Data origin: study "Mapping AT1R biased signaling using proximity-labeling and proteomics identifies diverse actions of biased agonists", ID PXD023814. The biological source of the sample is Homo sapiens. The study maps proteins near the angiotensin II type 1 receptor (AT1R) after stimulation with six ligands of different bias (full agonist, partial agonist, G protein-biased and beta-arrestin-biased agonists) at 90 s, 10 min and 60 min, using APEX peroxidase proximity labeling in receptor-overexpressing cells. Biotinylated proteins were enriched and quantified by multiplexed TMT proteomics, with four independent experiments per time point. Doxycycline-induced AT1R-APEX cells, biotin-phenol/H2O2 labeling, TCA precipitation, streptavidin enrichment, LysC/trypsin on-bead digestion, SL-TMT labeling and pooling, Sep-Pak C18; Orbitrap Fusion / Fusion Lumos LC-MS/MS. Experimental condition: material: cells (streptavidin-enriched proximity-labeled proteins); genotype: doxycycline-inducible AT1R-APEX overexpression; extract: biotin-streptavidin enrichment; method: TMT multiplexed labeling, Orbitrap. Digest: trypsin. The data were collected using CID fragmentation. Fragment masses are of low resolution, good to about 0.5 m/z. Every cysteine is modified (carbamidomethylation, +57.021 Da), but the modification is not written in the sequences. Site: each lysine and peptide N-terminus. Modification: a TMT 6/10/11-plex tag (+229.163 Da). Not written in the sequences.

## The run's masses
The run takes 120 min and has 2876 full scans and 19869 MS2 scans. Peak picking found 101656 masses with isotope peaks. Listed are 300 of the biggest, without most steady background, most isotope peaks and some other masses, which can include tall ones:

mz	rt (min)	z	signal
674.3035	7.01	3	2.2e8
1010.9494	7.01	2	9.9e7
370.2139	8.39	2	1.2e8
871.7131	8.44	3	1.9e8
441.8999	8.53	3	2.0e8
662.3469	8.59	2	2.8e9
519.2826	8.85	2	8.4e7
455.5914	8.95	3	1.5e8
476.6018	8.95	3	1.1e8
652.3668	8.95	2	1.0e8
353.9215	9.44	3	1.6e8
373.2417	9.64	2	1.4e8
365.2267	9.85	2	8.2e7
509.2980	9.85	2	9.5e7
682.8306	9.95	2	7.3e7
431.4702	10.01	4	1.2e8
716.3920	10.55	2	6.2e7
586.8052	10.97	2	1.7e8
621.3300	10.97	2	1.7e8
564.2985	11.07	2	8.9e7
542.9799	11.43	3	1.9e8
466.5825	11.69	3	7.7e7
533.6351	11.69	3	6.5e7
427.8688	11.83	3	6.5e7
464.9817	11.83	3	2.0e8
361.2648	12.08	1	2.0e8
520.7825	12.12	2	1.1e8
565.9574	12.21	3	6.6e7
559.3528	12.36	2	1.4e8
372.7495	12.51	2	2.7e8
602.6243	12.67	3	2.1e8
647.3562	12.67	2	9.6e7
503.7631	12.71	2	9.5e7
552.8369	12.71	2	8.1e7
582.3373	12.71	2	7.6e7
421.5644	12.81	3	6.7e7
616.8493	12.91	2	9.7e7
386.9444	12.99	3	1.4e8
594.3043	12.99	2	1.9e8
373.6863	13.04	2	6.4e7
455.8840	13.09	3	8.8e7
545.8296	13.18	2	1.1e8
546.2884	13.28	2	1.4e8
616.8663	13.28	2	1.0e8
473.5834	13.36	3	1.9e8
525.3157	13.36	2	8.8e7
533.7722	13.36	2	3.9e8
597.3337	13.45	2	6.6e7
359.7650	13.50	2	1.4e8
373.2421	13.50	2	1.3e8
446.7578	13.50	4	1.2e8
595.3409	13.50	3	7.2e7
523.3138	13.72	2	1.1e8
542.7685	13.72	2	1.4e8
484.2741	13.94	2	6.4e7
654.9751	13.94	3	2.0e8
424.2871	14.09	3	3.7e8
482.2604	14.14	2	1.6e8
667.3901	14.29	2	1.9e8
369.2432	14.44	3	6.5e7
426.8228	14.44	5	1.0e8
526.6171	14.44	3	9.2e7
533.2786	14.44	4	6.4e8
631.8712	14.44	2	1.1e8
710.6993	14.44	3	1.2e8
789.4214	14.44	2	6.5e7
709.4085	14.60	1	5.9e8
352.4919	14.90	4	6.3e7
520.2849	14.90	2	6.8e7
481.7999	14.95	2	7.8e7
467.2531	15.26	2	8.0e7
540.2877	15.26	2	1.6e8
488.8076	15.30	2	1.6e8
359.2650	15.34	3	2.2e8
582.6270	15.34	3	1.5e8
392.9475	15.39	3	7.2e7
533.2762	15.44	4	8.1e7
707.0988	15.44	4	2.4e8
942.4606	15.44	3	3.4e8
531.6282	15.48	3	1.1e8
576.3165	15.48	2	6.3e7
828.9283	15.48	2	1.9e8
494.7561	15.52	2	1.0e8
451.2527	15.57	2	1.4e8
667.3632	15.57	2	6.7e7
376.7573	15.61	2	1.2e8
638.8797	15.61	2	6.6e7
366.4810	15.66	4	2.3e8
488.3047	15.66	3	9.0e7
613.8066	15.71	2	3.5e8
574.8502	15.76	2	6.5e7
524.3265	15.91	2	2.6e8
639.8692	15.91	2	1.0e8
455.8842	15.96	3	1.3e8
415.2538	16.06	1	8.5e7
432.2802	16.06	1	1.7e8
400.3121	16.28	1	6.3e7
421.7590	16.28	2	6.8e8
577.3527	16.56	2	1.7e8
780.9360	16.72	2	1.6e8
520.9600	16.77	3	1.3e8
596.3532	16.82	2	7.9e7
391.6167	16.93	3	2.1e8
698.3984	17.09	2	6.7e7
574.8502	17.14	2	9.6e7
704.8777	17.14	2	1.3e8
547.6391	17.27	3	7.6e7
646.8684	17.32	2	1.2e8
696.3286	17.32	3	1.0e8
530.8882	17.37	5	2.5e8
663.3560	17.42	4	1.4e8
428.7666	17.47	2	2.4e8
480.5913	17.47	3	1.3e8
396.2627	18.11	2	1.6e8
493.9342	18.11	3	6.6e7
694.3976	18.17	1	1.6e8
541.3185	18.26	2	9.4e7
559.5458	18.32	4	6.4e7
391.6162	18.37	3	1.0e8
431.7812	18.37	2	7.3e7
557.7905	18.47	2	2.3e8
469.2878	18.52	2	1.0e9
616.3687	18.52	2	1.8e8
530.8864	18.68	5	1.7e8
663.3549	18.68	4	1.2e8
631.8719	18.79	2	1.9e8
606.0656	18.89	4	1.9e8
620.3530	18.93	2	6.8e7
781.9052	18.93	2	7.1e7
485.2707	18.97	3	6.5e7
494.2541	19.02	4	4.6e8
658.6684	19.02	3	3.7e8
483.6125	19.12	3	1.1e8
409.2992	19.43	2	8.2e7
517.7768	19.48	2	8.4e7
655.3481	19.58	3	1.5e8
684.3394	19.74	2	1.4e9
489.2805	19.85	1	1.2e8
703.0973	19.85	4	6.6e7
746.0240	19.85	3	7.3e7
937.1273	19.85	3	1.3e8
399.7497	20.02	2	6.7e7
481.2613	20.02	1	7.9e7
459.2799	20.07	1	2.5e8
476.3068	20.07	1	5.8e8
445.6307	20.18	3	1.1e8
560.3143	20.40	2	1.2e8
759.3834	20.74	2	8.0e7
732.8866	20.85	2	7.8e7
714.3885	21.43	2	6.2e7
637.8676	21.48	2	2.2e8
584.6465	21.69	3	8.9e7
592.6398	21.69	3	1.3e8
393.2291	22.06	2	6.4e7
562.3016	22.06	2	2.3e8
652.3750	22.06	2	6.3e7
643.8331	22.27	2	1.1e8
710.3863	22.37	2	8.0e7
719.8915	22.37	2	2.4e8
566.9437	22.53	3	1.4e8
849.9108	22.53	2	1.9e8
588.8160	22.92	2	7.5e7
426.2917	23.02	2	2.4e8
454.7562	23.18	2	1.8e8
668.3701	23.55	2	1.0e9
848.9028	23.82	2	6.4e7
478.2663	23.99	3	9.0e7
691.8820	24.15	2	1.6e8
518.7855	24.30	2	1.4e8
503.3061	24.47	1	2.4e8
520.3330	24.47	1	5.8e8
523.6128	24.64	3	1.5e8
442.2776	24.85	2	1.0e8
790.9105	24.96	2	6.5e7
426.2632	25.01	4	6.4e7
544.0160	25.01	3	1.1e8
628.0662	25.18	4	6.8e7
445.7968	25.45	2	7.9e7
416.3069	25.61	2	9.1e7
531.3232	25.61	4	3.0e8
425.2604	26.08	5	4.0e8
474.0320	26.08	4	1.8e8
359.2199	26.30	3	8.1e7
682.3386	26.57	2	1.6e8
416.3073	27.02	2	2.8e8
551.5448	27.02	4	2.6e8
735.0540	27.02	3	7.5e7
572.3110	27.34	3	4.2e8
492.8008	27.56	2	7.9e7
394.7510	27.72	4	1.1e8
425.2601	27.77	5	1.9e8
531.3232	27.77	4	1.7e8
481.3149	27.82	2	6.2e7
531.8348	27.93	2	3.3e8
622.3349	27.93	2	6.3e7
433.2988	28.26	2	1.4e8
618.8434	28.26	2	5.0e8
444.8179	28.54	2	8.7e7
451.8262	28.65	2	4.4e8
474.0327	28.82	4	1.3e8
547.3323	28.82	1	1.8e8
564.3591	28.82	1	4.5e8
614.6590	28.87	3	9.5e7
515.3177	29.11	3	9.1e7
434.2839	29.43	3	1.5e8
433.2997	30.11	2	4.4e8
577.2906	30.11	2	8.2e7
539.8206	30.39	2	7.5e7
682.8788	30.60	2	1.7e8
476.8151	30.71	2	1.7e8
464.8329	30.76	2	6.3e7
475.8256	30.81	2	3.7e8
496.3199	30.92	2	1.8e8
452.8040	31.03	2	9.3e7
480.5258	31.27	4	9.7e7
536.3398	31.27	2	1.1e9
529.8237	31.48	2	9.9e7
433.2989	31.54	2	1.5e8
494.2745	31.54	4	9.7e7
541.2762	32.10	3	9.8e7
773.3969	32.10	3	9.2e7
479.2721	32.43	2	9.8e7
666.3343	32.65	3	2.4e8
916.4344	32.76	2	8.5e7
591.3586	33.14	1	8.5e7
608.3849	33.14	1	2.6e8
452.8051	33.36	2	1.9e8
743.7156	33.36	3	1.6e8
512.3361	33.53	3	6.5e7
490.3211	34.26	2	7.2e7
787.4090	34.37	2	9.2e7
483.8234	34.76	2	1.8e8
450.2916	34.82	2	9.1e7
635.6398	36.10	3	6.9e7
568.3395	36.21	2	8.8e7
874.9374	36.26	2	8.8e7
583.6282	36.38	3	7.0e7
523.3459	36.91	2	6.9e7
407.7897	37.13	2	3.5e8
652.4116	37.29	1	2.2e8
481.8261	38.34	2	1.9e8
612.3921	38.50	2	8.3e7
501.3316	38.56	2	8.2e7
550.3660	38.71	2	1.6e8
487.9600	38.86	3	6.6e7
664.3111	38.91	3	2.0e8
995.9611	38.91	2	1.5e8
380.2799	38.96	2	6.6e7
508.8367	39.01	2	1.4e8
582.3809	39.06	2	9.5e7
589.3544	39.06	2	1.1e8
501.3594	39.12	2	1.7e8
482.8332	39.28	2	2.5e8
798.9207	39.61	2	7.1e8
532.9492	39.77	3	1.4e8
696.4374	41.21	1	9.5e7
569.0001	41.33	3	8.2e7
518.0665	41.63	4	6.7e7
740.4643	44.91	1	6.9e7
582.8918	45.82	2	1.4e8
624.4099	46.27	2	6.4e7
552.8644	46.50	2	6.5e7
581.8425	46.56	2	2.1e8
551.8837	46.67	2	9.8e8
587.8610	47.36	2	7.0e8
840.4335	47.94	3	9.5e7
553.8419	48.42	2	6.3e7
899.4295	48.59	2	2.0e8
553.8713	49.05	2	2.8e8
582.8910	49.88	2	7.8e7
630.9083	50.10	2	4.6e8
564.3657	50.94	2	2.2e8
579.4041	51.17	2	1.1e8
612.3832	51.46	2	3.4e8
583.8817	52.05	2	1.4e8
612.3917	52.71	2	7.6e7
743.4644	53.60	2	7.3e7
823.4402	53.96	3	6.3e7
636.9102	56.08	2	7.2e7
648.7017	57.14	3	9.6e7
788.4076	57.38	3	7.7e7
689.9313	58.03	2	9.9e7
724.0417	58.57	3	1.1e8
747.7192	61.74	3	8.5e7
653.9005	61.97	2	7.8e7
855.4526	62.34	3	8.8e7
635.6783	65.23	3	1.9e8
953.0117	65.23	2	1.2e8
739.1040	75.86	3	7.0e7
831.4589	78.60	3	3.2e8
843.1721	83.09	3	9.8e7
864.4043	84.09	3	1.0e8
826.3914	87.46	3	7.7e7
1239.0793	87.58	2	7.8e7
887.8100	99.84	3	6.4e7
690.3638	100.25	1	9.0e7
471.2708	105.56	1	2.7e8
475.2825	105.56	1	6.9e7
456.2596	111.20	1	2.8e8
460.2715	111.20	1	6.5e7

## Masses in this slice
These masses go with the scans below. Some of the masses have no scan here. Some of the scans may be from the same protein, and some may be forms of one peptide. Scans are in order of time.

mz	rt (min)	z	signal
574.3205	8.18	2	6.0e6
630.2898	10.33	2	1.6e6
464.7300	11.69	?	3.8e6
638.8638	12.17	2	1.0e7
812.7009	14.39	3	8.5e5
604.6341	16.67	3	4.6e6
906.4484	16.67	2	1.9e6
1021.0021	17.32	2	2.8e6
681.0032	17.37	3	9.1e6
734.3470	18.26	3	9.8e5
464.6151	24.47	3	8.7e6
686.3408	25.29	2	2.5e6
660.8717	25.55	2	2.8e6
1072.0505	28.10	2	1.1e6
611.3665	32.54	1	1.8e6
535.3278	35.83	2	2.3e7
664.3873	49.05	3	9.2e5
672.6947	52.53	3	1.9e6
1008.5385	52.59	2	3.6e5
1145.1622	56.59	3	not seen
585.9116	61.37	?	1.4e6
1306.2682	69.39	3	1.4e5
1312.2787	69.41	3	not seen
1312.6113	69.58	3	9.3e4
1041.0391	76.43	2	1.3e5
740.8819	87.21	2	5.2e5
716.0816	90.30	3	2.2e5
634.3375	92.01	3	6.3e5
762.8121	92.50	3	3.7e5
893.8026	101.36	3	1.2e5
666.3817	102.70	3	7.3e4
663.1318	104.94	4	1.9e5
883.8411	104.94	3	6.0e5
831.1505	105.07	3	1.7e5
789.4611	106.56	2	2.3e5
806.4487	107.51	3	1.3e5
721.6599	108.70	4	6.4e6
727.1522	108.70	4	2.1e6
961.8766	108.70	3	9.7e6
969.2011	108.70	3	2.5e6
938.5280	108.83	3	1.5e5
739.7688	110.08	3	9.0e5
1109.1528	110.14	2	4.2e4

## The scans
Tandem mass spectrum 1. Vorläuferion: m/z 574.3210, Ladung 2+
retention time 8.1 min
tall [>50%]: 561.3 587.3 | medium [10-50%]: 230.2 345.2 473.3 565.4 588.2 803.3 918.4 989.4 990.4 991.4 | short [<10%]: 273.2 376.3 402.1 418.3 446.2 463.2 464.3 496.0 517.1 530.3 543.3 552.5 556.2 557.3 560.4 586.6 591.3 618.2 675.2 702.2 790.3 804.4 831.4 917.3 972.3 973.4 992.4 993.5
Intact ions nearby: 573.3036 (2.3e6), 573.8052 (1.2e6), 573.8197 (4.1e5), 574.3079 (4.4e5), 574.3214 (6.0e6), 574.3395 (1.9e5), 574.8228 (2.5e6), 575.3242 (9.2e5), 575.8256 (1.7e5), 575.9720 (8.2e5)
Peptide: DTDGGPK
How sure: 99%
From: Monocarboxylate transporter 1 (SLC16A1, P53985)
Fragment matches:
b1 345.2
y1 376.3
a2 418.3
b2 446.2
y2 473.3
y3 530.3
b3-H2O 543.3
b3 561.3
prec-H2O++ 565.4
y4 587.3
y4 iso1 588.2
b4 618.2
b5 675.2
y5 702.2
y6 803.3
y6 iso1 804.4

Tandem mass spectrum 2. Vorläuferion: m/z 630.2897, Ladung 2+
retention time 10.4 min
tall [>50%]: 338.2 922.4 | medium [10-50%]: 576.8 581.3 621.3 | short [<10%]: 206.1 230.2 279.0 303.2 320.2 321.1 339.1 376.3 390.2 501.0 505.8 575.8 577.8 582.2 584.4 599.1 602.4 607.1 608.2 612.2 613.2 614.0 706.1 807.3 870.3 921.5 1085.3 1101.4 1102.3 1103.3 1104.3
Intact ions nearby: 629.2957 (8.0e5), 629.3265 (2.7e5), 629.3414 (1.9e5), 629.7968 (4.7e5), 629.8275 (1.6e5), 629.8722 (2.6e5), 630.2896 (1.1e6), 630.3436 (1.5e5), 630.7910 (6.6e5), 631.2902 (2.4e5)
Peptide: CCGVTDYR
How sure: 99%
From: Tetraspanin-6 (TSPAN6, O43657)
Fragment matches:
y2-NH3 321.1
y2 338.2
prec-H2O++ 621.3
b4 706.1
b6 922.4

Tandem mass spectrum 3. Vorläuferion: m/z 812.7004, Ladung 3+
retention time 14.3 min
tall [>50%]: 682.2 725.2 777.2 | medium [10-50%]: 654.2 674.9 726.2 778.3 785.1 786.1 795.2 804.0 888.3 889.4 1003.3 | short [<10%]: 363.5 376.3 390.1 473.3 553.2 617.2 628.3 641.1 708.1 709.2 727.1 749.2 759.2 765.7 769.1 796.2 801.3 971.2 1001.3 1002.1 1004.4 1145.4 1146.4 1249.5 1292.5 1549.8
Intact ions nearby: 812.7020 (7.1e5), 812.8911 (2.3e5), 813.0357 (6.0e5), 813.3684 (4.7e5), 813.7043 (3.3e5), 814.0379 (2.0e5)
Peptide: TAAGSCPECQGSLYPSNHDR
How sure: 90%
From: Leucine-rich repeats and immunoglobulin-like domains protein 1 (LRIG1, Q96JA1)
Fragment matches:
b3 473.3
b5 617.2
b11++ 674.9
y6 725.2
y6 iso1 726.2
a6 749.2
b6-H2O 759.2
b13-H2O++ 765.7
b6 777.2
b6 iso1 778.3
y7 888.3
y8 1001.3
b8 1003.3
b8 iso1 1004.4

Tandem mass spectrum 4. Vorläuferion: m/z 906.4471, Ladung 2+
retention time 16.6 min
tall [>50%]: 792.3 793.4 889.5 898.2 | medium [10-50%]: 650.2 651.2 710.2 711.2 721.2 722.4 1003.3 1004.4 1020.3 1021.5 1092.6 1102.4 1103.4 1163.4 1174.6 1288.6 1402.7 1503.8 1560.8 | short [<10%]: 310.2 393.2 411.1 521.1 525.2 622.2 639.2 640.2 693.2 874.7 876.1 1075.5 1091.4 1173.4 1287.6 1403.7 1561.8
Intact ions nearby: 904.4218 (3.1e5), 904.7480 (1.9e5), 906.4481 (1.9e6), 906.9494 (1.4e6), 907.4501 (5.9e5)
Peptide: YQEAAPNVANNTGPH
How sure: 99%
From: Catenin delta-1 (CTNND1, O60716)
Fragment matches:
y3 310.2
b1 393.2
y4 411.1
b2 521.1
y5 525.2
y6 639.2
b3 650.2
y7 710.2
b4 721.2
b5 792.3
b6 889.5
prec-NH3++ 898.2
b7 or y10-NH3 1003.3
y10 1020.3
y11 1091.4
b8 1102.4
b9 1173.4
b10 1287.6

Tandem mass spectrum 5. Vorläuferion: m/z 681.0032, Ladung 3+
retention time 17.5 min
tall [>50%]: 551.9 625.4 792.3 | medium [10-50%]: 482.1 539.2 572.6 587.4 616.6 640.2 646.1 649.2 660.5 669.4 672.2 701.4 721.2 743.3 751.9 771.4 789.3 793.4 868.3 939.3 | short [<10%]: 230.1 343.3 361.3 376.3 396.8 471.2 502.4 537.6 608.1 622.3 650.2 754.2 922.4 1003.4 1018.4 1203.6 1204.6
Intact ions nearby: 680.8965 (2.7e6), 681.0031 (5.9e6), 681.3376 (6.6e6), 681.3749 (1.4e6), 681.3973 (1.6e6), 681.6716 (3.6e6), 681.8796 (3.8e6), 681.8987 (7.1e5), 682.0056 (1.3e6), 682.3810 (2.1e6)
Against scan 4, this peptide measures about 229.11 Da heavier. Shared peaks include that scan's b4 and b5. Shifted by that mass: that scan's y3 to 539.2 (y6 here), y4 to 640.2 (y7 here), y5 to 754.2 (y8 here), y6 to 868.3 (y9 here), y7 to 939.3 (y10 here).
Peptide: YQEAAPNVANNTGPHAAS
How sure: 99%
From: Catenin delta-1 (CTNND1, O60716)
Fragment matches:
y3-H2O 230.1
b5++ 396.8
y5 482.1
b7++ 502.4
y6 539.2
b8++ 551.9
b9++ 587.4
y13++ 625.4
y7 640.2
y14++ 660.5
b11++ 701.4
b4 721.2
b12-H2O++ or b12-NH3++ 743.3
b12++ 751.9
y8 754.2
b13-H2O++ 771.4
b5 792.3
b5 iso1 793.4
y9 868.3
y10-NH3 922.4
y10 939.3
b7 1003.4

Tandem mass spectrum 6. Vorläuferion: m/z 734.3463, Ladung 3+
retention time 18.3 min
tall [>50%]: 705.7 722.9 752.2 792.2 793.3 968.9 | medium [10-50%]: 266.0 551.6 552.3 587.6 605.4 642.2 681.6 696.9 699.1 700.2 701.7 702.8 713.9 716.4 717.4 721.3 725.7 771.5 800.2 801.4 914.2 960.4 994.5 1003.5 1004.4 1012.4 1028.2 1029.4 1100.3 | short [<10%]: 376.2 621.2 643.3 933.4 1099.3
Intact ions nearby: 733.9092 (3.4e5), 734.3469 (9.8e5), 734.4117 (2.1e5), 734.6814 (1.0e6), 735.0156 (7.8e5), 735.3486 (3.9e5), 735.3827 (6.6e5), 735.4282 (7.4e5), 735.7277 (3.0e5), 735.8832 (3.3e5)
Compared with scan 5, the neutral mass is about 160.03 Da heavier. Shared peaks include scan 5's b4, b5, b7, b9++, b11++ and b12++. Moved by the same mass: scan 5's y5 to 642.2 (y6 here), y6 to 699.1 (y7 here), y7 to 800.2 (y8 here), y8 to 914.2 (y9 here), y9 to 1028.2 (y10 here).
Peptide: YQEAAPNVANNTGPHAASC
How sure: 99%
From: Catenin delta-1 (CTNND1, O60716)
Fragment matches:
y2 266.0
b9++ 587.6
y6 642.2
y6 iso1 643.3
y7 699.1
b11++ 701.7
y14++ 705.7
b4 721.3
b12++ 752.2
b13-H2O++ 771.5
b5 792.2
y8 800.2
y9 914.2
b16++ 933.4
b17++ 968.9
b7 1003.5
b7 iso1 1004.4
b18++ 1012.4
y10 1028.2
y11 1099.3

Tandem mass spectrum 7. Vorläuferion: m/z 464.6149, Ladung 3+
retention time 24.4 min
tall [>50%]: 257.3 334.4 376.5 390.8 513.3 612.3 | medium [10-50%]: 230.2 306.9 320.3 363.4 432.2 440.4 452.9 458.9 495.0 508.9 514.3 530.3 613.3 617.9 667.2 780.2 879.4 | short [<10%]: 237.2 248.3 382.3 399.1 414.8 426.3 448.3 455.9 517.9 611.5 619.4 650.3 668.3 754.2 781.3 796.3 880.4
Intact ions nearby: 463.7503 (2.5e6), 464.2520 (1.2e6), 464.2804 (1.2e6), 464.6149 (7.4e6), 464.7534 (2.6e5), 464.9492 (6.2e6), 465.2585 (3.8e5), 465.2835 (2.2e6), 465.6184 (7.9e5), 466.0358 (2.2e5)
Peptide: WNHLVHK
How sure: 99%
From: Acyl-CoA 6-desaturase (FADS2, O95864)
Fragment matches:
y2++ 257.3
y3++ 306.9
b3++ 334.4
y4++ 363.4
b4++ 390.8
y5++ 432.2
b5++ 440.4
prec-H2O+++ 458.9
b6++ 508.9
y2 513.3
y2 iso1 514.3
b2 530.3
y3 612.3
y3 iso1 613.3
b3-NH3 650.3
b3 667.2
b3 iso1 668.3
b4 780.2
b4 iso1 781.3
b5 879.4
b5 iso1 880.4

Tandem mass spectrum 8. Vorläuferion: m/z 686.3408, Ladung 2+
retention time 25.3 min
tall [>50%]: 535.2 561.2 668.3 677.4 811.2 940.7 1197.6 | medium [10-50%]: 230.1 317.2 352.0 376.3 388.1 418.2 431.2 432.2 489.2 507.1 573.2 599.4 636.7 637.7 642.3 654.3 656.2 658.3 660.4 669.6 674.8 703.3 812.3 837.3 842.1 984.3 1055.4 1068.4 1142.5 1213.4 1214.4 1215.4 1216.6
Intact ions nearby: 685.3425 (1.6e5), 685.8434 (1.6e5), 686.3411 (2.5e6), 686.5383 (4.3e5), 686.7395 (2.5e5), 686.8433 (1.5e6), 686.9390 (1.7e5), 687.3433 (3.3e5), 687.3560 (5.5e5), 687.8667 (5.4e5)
Peptide: SAFFEEQER
How sure: 99%
From: Stonin-2 (STON2, Q8WXE9)
Fragment matches:
b1 317.2
b2 388.1
y3 432.2
a3 507.1
b3 535.2
y4 561.2
a4 654.3
prec-H2O++ 677.4
b5 811.2
b5 iso1 812.3
y6 837.3
y7 984.3
y8 1055.4
b7 1068.4
b8 1197.6

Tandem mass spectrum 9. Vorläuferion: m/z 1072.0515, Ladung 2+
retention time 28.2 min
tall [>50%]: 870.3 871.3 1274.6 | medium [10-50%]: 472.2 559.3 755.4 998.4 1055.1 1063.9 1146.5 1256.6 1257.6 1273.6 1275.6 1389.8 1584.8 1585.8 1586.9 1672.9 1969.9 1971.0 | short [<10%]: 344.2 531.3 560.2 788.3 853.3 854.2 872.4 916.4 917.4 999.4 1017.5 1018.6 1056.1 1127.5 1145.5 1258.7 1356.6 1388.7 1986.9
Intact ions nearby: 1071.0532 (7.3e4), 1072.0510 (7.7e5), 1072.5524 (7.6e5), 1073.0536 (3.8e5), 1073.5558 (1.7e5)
Peptide: NQSPVDQGATGASQGLLDR
How sure: 99%
From: Syndecan-1 (SDC1, P18827)
Fragment matches:
b1 344.2
b2 472.2
a3 531.3
b3 559.3
b3 iso1 560.2
b5 755.4
y7 788.3
b6-NH3 853.3
b6 870.3
y9 916.4
b7 998.4
y10 1017.5
y10 iso1 1018.6
prec-NH3++ 1063.9
y12-H2O 1127.5
y12 1145.5
y13-NH3 or a11 1256.6
y13 1273.6
y14 1388.7
y16 1584.8

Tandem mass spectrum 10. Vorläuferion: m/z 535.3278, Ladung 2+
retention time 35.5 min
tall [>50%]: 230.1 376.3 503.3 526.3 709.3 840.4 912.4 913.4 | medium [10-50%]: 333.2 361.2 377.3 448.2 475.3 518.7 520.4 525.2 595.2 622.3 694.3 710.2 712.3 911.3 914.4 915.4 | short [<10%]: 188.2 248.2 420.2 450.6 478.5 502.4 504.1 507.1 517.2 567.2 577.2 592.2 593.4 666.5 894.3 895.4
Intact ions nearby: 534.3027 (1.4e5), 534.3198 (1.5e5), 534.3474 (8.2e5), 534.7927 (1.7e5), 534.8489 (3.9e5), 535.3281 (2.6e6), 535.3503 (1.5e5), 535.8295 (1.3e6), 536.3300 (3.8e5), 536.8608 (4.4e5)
Peptide: none found

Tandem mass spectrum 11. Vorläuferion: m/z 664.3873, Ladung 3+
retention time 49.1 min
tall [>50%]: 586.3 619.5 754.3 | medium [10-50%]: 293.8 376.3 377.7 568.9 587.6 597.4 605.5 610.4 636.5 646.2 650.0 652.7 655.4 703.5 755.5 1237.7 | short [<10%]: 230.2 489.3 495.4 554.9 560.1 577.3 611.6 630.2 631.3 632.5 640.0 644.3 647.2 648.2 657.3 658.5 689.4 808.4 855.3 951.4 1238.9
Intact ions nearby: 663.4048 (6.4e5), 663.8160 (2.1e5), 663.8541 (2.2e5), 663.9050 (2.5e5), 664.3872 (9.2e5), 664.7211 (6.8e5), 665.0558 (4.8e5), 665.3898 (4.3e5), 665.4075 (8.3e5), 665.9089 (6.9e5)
Peptide: RPTGSFNFTPAPLK
How sure: 99%
From: CNK3/IPCEF1 fusion protein (CNK3/IPCEF1, G9CGD6) (or a close relative)
Fragment matches:
y3++ 293.8
y1 376.3
y5++ 377.7
y2 489.3
b7++ 495.4
b8++ 568.9
y3 586.3
b9-H2O++ 610.4
b9++ 619.5
y9++ 632.5
y4 657.3
prec-H2O+++ 658.5
b11++ 703.5
y5 754.3
y5 iso1 755.5
b13++ 808.4
y6 855.3
b9 1237.7

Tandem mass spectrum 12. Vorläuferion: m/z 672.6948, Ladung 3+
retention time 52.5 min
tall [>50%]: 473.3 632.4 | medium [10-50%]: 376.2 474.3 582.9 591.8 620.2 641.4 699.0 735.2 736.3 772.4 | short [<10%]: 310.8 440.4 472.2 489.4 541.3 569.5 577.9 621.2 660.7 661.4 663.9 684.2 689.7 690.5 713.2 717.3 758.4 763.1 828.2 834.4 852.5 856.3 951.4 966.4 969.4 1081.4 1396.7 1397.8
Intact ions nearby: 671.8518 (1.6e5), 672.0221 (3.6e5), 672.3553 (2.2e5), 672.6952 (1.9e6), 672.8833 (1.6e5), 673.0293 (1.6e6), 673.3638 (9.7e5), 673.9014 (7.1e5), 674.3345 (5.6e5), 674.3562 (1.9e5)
Peptide: PIEDPANDTVDFPK
How sure: 99%
From: Catenin delta-1 (CTNND1, O60716)
Fragment matches:
y3++ 310.8
y1 376.2
b2 440.4
y2 473.3
y2 iso1 474.3
b3 569.5
y8++ or b9-H2O++ 582.9
b9++ 591.8
y3 620.2
y3 iso1 621.2
b10-H2O++ 632.4
b10++ 641.4
b4 684.2
b11-H2O++ 689.7
b11++ 699.0
y4-H2O 717.3
y4 735.2
y4 iso1 736.3
b12++ 772.4
b6 852.5
b7 966.4
b8 1081.4
b11 1396.7
b11 iso1 1397.8

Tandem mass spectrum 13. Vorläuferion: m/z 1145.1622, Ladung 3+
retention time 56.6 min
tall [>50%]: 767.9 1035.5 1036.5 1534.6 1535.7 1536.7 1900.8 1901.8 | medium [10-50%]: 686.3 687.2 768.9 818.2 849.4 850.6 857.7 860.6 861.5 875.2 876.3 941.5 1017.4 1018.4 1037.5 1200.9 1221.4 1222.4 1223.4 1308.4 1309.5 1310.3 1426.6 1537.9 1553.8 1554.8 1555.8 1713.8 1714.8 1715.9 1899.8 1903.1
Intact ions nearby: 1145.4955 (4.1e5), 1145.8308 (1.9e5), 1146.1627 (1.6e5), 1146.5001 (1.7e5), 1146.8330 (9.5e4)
Peptide: EDIVYSVTCEQCWPESGECGPCEASVR
How sure: 90%
From: Ephrin type-A receptor 2 (EPHA2, P29317)
Fragment matches:
b4 686.3
b4 iso1 687.2
y14++ 767.9
y7 818.2
b5 849.4
b5 iso1 850.6
y15++ 860.6
y8 875.2
y8 iso1 876.3
b13-H2O++ 941.5
b7-H2O or y9-H2O 1017.4
y9-NH3 or b7-NH3 1018.4
b7 or y9 1035.5
y11 1221.4
y12 1308.4
y14 1534.6
b11-H2O 1535.7
b11-H2O iso1 1536.7
y26++ 1537.9
b11 1553.8
b12 1713.8
b13 1899.8

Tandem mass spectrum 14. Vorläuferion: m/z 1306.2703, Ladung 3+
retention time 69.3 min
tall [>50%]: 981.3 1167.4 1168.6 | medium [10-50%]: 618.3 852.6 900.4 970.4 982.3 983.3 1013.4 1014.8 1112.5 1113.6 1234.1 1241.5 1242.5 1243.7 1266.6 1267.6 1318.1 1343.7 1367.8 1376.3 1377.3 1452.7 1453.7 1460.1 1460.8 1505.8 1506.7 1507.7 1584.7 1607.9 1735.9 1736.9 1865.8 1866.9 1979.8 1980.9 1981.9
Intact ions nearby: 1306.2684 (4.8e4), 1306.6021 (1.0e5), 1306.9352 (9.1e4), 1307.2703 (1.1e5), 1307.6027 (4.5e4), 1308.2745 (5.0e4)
Peptide: MQEPGQIVETYTEEDPEGAMSVVSVETSDDGTTR
How sure: 90%
From: Catenin delta-1 (CTNND1, O60716)
Fragment matches:
b3 618.3
b6 900.4
y9 981.3
y9 iso1 982.3
b7 1013.4
b8 1112.5
b8 iso1 1113.6
y11 1167.4
b9 1241.5
y12 1266.6
b21-H2O++ 1267.6
y27++ or y14 1452.7
b25-H2O++ or b25-NH3++ 1460.1
b11 1505.8
b13 1735.9
b15 1979.8

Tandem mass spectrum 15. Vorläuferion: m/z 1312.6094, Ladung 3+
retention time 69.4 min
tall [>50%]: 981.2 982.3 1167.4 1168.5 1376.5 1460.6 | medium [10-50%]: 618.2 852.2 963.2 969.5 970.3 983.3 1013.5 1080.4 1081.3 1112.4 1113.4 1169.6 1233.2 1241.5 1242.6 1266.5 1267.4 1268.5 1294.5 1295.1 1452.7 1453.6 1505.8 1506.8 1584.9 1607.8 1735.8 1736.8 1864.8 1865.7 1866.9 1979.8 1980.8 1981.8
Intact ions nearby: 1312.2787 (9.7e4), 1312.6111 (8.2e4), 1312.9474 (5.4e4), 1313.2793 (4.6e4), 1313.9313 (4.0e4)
Peptide: MQEPGQIVETYTEEDPEGAM[Oxidation]SVVSVETSDDGTTR isolated at M+3
How sure: 85%
Not ruled out: something unlisted (confidence 15%)
From: Catenin delta-1 (CTNND1, O60716)
Fragment matches:
b3 618.2
y8 852.2
y9-H2O 963.2
y9 981.2
y9 iso1 982.3
b7 1013.5
y10 1080.4
b8 1112.4
y11 1167.4
b9 1241.5
b9 iso1 1242.6
y12 1266.5
y12 iso1 1267.4
y14 1452.7
y27++ 1460.6
b11 1505.8
b11 iso1 1506.8
b13 1735.8
b13 iso1 1736.8
b14 1864.8
b14 iso1 1865.7
b15 1979.8

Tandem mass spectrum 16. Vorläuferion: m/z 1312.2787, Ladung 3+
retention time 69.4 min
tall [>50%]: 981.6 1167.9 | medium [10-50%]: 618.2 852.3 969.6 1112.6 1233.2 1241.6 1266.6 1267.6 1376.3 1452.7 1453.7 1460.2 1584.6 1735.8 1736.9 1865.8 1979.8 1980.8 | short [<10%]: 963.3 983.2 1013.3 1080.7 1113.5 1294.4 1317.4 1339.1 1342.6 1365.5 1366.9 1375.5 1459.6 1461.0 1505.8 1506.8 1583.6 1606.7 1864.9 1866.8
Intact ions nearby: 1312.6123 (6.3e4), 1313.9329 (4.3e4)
Peptide: MQEPGQIVETYTEEDPEGAM[Oxidation]SVVSVETSDDGTTR isolated at M+2
How sure: 90%
From: Catenin delta-1 (CTNND1, O60716)
Fragment matches:
b3 618.2
y8 852.3
y9-H2O 963.3
y9 981.6
b8 1112.6
b8 iso1 1113.5
b19++ 1167.9
b9 1241.6
y12 1266.6
y12 iso1 1267.6
b10 1342.6
y13 1365.5
y14 1452.7
y14 iso1 1453.7
b11 1505.8
b11 iso1 1506.8
b12 1606.7
b13 1735.8
b14 1864.9
b15 1979.8
b15 iso1 1980.8

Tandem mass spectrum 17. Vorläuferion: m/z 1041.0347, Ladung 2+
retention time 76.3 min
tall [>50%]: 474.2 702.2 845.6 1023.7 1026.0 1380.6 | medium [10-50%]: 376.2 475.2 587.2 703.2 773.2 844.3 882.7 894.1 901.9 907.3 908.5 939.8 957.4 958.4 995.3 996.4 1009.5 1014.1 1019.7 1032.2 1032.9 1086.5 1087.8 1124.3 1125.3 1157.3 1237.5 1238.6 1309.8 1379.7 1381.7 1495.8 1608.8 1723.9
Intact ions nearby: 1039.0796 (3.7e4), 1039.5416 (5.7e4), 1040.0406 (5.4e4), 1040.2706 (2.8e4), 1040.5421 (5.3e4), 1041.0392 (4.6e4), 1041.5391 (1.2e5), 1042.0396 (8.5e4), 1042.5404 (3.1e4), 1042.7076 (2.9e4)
Peptide: EDIDAAIETYNLLSER
How sure: 99%
From: Ribonucleoside-diphosphate reductase large subunit (RRM1, P23921)
Fragment matches:
b2 474.2
b2 iso1 475.2
b3 587.2
b4 702.2
b4 iso1 703.2
b5 773.2
b6 844.3
b7 957.4
b7 iso1 958.4
y8 995.3
prec-H2O++ 1032.2
prec-NH3++ 1032.9
b8 1086.5
y9 1124.3
y10 1237.5
y12 1379.7

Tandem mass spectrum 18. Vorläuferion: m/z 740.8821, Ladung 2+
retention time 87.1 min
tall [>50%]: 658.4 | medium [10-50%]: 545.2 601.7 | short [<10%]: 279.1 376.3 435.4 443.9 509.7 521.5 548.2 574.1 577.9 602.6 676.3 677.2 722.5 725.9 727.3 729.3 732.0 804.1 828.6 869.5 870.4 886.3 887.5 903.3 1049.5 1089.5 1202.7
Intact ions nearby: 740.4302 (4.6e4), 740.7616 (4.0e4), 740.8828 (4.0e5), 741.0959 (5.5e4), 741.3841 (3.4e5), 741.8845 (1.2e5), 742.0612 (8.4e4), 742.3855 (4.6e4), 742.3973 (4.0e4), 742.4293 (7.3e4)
Peptide: ECDGLVDALIF
How sure: 90%
From: Catenin delta-1 (CTNND1, O60716)
Fragment matches:
y2 279.1
prec-H2O++ 732.0
b6-NH3 886.3
b6-NH3 iso1 887.5
b6 903.3
b8 1089.5
b9 1202.7

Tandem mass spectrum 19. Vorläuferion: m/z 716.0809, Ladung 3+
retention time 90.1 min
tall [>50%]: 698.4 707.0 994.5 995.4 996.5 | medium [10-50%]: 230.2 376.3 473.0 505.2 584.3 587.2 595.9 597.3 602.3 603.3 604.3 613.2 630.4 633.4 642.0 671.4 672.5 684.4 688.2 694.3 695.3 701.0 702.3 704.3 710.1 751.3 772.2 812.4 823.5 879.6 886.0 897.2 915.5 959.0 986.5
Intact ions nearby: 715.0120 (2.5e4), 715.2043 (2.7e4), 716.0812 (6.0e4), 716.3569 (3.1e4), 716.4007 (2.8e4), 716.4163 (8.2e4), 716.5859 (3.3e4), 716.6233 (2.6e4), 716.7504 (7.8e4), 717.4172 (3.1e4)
Peptide: unassigned

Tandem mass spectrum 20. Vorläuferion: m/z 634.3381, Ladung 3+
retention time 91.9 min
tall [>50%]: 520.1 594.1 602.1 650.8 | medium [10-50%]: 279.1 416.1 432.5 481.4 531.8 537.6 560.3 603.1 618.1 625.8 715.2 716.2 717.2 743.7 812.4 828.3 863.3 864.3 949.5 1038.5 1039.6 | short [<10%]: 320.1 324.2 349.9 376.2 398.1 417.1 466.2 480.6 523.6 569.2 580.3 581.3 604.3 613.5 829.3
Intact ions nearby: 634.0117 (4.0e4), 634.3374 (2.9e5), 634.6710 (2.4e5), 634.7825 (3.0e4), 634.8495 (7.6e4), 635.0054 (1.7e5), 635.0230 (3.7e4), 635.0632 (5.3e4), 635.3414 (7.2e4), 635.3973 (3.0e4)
Peptide: CPTQFPLILWHPY
How sure: 99%
From: Protein Niban 2 (NIBAN2, Q96TA1)
Fragment matches:
y2 279.1
y3-H2O 398.1
y3 416.1
y3 iso1 417.1
b6++ 480.6
y8++ 520.1
b7++ 537.6
b8++ 594.1
y4 602.1
b9++ 650.8
y5 715.2
b4 716.2
b4 iso1 717.2
b10++ 743.7
b11++ 812.4
y6 828.3
b5 863.3
y8 1038.5

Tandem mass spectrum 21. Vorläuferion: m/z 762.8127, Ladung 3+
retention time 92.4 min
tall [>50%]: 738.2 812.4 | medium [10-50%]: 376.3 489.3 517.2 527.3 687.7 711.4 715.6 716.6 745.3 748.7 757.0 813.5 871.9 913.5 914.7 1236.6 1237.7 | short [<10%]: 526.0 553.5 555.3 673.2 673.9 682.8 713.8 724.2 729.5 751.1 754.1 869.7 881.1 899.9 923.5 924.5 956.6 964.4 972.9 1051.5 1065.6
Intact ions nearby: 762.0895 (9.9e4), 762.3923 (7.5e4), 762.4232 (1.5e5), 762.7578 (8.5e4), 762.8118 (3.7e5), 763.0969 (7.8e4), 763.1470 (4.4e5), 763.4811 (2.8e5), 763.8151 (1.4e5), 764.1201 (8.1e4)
Peptide: ILAPSPDSLLHTPLIIK
How sure: 99%
From: Phospholipid-transporting ATPase ABCA3 (ABCA3, Q99758)
Fragment matches:
y1 376.3
y2 489.3
b3 527.3
b9-H2O++ 553.5
y13+++ 555.3
y10++ 682.8
b11++ 687.7
b5 711.4
y4 715.6
b12++ 738.2
prec-H2O+++ 757.0
y5 812.4
y5 iso1 813.5
b15++ 899.9
y6 913.5
b7 923.5
b7 iso1 924.5
b16++ 956.6
y16++ 972.9
b10 1236.6

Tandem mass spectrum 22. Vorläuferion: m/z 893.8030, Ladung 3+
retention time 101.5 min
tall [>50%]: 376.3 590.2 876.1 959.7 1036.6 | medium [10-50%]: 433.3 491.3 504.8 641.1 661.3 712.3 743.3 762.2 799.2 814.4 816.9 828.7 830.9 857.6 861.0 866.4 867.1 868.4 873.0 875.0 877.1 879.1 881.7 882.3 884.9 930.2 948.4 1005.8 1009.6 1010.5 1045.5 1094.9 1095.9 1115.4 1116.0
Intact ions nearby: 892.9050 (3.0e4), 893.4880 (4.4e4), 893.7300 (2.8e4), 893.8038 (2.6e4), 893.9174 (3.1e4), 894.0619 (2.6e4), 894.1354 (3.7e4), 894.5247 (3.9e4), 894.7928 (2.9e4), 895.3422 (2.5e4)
Peptide: YSTMSPLGSGAFGFVWTAVDK
How sure: 90%
From: PAS domain-containing serine/threonine-protein kinase (PASK, Q96RG2)
Fragment matches:
y1 376.3
y2 491.3
y3 590.2
b11++ 641.1
y4 661.3
b4 712.3
b13++ 743.3
y5 762.2
b5 799.2
b14++ 816.9
b15-H2O++ 857.6
b15++ 866.4
a6 868.4
y6 948.4
b16++ 959.7
b7 or b17++ 1009.6
b18-H2O++ 1036.6
b18++ 1045.5
b19++ 1094.9

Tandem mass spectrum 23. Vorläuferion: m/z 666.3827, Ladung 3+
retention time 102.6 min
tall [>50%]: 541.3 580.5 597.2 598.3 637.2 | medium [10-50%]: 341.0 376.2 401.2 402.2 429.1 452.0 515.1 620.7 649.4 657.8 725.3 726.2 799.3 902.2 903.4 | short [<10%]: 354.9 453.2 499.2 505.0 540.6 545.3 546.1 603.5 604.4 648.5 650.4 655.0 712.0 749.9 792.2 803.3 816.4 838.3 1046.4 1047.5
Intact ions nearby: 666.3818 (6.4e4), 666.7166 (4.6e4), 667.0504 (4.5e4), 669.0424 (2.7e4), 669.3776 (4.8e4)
Peptide: ELMSLVSGLLQPVPER
How sure: 99%
From: PAS domain-containing serine/threonine-protein kinase (PASK, Q96RG2)
Fragment matches:
y3 401.2
y3 iso1 402.2
y9++ 505.0
b9++ 580.5
y5 597.2
b10++ 637.2
y6 725.3
b13++ 799.3
b5 803.3
y7 838.3
b8 1046.4

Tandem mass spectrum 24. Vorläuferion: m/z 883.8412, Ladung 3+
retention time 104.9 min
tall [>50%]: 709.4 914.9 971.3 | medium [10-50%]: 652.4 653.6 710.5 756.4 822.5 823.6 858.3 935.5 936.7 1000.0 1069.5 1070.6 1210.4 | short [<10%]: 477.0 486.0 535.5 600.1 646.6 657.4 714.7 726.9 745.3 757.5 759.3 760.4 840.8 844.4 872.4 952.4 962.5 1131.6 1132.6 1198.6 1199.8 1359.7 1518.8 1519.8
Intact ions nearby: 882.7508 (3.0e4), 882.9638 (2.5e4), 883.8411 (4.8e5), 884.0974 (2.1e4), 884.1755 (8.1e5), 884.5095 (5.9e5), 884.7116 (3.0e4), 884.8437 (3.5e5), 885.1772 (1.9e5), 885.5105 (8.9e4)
Peptide: SAVGLVTIVECCPVLLGPPLLGR
How sure: 99%
From: Monocarboxylate transporter 1 (SLC16A1, P53985)
Fragment matches:
y12++ 646.6
y6 652.4
y6 iso1 653.6
b5 657.4
y7 709.4
y7 iso1 710.5
b6 756.4
b6 iso1 757.5
y8 822.5
y8 iso1 823.6
y15++ 840.8
b14++ 858.3
b15++ 914.9
y9 935.5
b8-H2O 952.4
b16++ 971.3
b17++ 1000.0
b9 1069.5
b10 1198.6
b12 1518.8

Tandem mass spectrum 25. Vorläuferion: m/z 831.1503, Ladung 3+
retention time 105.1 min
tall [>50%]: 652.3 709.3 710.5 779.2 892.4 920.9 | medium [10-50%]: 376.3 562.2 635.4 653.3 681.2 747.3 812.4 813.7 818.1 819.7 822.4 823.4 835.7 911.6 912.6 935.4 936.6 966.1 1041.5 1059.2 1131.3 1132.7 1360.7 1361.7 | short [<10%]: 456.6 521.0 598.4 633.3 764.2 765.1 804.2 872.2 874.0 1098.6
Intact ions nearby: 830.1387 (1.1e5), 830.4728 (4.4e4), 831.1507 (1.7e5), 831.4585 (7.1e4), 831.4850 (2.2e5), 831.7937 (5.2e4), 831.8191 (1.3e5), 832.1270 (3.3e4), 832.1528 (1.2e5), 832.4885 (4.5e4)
Relative to scan 24, the neutral mass is about 158.07 Da lighter. The peaks in common include scan 24's y6, y7, y8 and y9. Moved by the same mass, divided by the ion's charge: that scan's b6 to 598.4 (b4 here), b12 to 1360.7 (b10 here), b14++ to 779.2 (b12++ here), b15++ to 835.7 (b13++ here), b16++ to 892.4 (b14++ here).
Peptide: VGLVTIVECCPVLLGPPLLGR
How sure: 90%
From: Monocarboxylate transporter 1 (SLC16A1, P53985)
Fragment matches:
b4 598.4
y6 652.3
y6 iso1 653.3
b10++ or b5-H2O 681.2
y7 709.3
y7 iso1 710.5
b12++ 779.2
b6 812.4
y8 822.4
y8 iso1 823.4
b13++ 835.7
b14++ 892.4
b7 or b15-H2O++ 911.6
b15++ 920.9
y9 935.4
y9 iso1 936.6
b10 1360.7

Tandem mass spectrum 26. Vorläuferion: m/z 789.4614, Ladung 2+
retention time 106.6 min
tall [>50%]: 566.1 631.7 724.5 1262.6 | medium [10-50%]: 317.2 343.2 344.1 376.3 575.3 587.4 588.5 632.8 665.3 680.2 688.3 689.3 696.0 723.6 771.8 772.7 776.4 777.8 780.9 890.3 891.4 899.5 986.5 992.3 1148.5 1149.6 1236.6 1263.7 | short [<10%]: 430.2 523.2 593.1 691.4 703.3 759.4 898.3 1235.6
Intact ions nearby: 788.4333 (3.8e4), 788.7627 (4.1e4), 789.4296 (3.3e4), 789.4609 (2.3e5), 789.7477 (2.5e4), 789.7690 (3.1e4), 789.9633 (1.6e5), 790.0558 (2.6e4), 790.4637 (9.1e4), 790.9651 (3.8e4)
Peptide: LPFTPLSYIQGL
How sure: 99%
From: Calcium load-activated calcium channel (TMCO1, Q9UM00)
Fragment matches:
y3 317.2
b1 343.2
y4 430.2
y5-H2O 575.3
b3 587.4
y6 680.2
b4 688.3
y7-NH3 776.4
y11 1235.6

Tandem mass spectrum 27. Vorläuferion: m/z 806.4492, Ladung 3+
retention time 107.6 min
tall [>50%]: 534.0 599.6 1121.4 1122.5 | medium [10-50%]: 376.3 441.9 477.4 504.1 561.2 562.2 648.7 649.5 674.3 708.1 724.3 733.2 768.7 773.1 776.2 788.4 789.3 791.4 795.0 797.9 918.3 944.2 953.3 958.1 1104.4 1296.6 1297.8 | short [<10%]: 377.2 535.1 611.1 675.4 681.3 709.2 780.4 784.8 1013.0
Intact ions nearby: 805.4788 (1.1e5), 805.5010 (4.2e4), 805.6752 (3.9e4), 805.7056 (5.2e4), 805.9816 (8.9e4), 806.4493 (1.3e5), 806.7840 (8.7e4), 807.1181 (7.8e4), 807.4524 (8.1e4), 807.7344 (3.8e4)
Peptide: IPSILEALMVPTSQGFTEVR
How sure: 90%
From: Protein Niban 2 (NIBAN2, Q96TA1)
Fragment matches:
b7++ 477.4
y4 504.1
b8++ 534.0
y10++ 561.2
y11++ 611.1
b10++ 648.7
y6 708.1
y6 iso1 709.2
y13++ 733.2
y14++ 768.7
b13++ 791.4
b7 953.3
y10-NH3 1104.4
y10 1121.4
b19++ 1122.5
b10 1296.6

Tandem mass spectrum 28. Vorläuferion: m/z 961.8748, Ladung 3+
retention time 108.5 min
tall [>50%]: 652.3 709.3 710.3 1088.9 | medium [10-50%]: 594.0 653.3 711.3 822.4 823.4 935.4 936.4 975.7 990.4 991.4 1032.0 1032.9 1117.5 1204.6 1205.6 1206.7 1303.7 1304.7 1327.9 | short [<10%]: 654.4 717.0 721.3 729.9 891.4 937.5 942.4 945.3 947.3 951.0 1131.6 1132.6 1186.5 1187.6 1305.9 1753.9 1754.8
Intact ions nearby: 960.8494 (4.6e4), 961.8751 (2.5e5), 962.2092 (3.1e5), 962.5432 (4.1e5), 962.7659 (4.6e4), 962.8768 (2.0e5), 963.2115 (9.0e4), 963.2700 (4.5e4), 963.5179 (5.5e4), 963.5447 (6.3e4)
Relative to scan 24, the neutral mass is about 234.10 Da heavier. The peaks in common include that scan's y6, y7, y8 and y9. Shifted by that mass, divided by the ion's charge: scan 24's b5 to 891.4 (b7 here), b6 to 990.4 (b8 here), b9 to 1303.7 (b11 here), b15++ to 1032.0 (b17++ here).
Peptide: FSSAVGLVTIVECCPVLLGPPLLGR
How sure: 90%
From: Monocarboxylate transporter 1 (SLC16A1, P53985)
Fragment matches:
y6 652.3
y6 iso1 653.3
y7 709.3
y7 iso1 710.3
b12++ 717.0
b5 721.3
y8 822.4
y8 iso1 823.4
b7 891.4
y9 935.4
y17++ 947.3
b8 990.4
b8 iso1 991.4
b17++ 1032.0
y11 1131.6
b10-H2O 1186.5
b10-H2O iso1 1187.6
b10 1204.6
b11 1303.7

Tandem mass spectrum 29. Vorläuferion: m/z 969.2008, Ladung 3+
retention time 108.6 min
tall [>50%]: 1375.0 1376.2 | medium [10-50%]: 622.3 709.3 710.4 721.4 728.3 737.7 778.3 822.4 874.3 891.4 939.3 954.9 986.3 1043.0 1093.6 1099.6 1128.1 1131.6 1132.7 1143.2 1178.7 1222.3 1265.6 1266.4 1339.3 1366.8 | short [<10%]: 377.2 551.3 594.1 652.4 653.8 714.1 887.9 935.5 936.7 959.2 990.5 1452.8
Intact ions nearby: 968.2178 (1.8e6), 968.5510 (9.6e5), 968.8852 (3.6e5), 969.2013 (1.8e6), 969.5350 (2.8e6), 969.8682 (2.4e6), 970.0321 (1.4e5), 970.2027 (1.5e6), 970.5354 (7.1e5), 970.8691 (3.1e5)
Compared with scan 28, this peptide measures about 21.98 Da heavier. Recurring here: scan 28's b5, b7, b8, y6, y7, y8, y9 and y11. Shifted by that mass, divided by the ion's charge: that scan's b12++ to 728.3, b17++ to 1043.0.
Peptide: FSSAVGLVTIVECCPVLLGPPLLGR, carrying a sodium ion in place of a proton (+21.982 Da) at an undetermined site
How sure: 90%
From: Monocarboxylate transporter 1 (SLC16A1, P53985)
Fragment matches:
b1 377.2
b3 551.3
b4 622.3
y6 652.4
y7 709.3
b5 721.4
b12++ 728.3
b6 778.3
y8 822.4
b14++ 887.9
b7 891.4
y9 935.5
b15++ 936.7
b16++ 986.3
b8 990.5
b17++ 1043.0
y20++ 1093.6
b19++ 1128.1
y11 1131.6
y11 iso1 1132.7
y24++ 1265.6

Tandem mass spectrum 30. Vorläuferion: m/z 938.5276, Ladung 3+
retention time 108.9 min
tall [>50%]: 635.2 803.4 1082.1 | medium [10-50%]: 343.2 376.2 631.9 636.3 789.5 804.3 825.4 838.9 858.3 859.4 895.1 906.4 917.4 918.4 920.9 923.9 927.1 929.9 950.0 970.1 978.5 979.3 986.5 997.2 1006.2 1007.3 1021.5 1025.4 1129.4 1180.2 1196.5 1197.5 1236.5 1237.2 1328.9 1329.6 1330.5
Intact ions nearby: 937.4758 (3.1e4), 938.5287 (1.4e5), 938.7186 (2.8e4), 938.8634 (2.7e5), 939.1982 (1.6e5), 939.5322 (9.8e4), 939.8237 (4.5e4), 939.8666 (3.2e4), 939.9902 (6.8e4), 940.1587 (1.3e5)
Peptide: none found

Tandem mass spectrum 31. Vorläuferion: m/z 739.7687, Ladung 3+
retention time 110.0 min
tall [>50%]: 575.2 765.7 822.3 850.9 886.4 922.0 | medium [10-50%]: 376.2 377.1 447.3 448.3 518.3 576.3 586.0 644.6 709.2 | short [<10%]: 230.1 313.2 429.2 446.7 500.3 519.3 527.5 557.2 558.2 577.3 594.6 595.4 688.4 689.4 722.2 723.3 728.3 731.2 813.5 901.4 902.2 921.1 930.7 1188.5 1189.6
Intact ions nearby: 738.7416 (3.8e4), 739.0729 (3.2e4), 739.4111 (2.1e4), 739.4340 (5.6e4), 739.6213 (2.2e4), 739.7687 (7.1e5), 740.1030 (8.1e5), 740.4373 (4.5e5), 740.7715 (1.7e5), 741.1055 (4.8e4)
Peptide: APNEFLTSVVELIGAAK
How sure: 99%
From: CNK3/IPCEF1 fusion protein (CNK3/IPCEF1, G9CGD6) (or a close relative)
Fragment matches:
y1 376.2
y1 iso1 377.1
y2-H2O 429.2
y2 447.3
y2 iso1 448.3
y3 518.3
y3 iso1 519.3
y4-H2O 557.2
y4-H2O iso1 558.2
y4 575.2
y4 iso1 576.3
b9-H2O++ 586.0
b9++ 594.6
b10++ 644.6
y5 688.4
b11++ 709.2
b12++ 765.7
b13++ 822.3
b14++ 850.9
b15++ 886.4
b16++ 922.0
y7 930.7
b9 1188.5

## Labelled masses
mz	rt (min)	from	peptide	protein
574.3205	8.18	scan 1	DTDGGPK	SLC16A1
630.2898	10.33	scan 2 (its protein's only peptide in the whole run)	CCGVTDYR	TSPAN6 (rests on one peptide)
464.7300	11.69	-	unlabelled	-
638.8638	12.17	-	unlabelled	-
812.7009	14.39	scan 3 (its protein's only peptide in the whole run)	TAAGSCPECQGSLYPSNHDR	LRIG1 (rests on one peptide)
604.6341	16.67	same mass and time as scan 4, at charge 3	YQEAAPNVANNTGPH	CTNND1
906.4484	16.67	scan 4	YQEAAPNVANNTGPH	CTNND1
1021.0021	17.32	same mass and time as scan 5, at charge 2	YQEAAPNVANNTGPHAAS	CTNND1
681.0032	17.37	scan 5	YQEAAPNVANNTGPHAAS	CTNND1
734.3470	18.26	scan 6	YQEAAPNVANNTGPHAASC	CTNND1
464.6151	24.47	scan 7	WNHLVHK	FADS2
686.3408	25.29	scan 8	SAFFEEQER	STON2
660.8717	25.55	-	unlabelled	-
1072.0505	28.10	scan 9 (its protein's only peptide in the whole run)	NQSPVDQGATGASQGLLDR	SDC1 (rests on one peptide)
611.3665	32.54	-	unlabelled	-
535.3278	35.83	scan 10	unlabelled	-
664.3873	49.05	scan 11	RPTGSFNFTPAPLK	CNK3/IPCEF1 (or a close relative)
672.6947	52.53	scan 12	PIEDPANDTVDFPK	CTNND1
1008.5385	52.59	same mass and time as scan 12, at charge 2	PIEDPANDTVDFPK	CTNND1
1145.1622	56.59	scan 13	EDIVYSVTCEQCWPESGECGPCEASVR	EPHA2
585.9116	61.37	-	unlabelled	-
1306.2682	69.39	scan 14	MQEPGQIVETYTEEDPEGAMSVVSVETSDDGTTR	CTNND1
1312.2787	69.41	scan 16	MQEPGQIVETYTEEDPEGAM[Oxidation]SVVSVETSDDGTTR isolated at M+2	CTNND1
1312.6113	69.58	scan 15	MQEPGQIVETYTEEDPEGAM[Oxidation]SVVSVETSDDGTTR isolated at M+3	CTNND1
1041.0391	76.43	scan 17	EDIDAAIETYNLLSER	RRM1
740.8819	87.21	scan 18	ECDGLVDALIF	CTNND1
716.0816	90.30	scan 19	unlabelled	-
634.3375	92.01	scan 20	CPTQFPLILWHPY	NIBAN2
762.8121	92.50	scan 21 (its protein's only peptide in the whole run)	ILAPSPDSLLHTPLIIK	ABCA3 (rests on one peptide)
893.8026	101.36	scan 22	YSTMSPLGSGAFGFVWTAVDK	PASK
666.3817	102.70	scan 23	ELMSLVSGLLQPVPER	PASK
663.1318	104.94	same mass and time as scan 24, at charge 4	SAVGLVTIVECCPVLLGPPLLGR	SLC16A1
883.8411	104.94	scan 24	SAVGLVTIVECCPVLLGPPLLGR	SLC16A1
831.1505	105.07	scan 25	VGLVTIVECCPVLLGPPLLGR	SLC16A1
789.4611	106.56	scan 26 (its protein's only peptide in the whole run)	LPFTPLSYIQGL	TMCO1 (rests on one peptide)
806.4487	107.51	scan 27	IPSILEALMVPTSQGFTEVR	NIBAN2
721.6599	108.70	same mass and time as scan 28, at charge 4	FSSAVGLVTIVECCPVLLGPPLLGR	SLC16A1
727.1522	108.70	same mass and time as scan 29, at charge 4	FSSAVGLVTIVECCPVLLGPPLLGR with a sodium ion in place of a proton (+21.982 Da); the site is not settled	SLC16A1
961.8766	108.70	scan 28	FSSAVGLVTIVECCPVLLGPPLLGR	SLC16A1
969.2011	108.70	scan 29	FSSAVGLVTIVECCPVLLGPPLLGR plus a sodium ion in place of a proton (+21.982 Da), site not determined	SLC16A1
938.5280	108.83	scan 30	unlabelled	-
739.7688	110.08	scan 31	APNEFLTSVVELIGAAK	CNK3/IPCEF1 (or a close relative)
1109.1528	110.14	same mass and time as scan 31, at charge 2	APNEFLTSVVELIGAAK	CNK3/IPCEF1 (or a close relative)

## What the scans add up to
- Scans 1, 24, 25, 28 and 29: 4 peptides of Monocarboxylate transporter 1 (SLC16A1, P53985). These scans cover residues 387-411 and 488-494 of its 500 residues.
- Scans 4, 5, 6, 12, 14, 15, 16 and 18: 6 peptides of Catenin delta-1 (CTNND1, O60716). These scans cover residues 102-135, 550-560, 600-618 and 635-648 of its 968 residues.
- Scans 11 and 31: 2 peptides of CNK3/IPCEF1 fusion protein (CNK3/IPCEF1, G9CGD6). These scans cover residues 116-132 and 292-305 of its 899 residues. Each could also come from a close relative.
- Scans 20 and 27: 2 peptides of Protein Niban 2 (NIBAN2, Q96TA1). These scans cover residues 154-166 and 343-362 of its 746 residues.
- Scans 22 and 23: 2 peptides of PAS domain-containing serine/threonine-protein kinase (PASK, Q96RG2). These scans cover residues 999-1019 and 1223-1238 of its 1323 residues.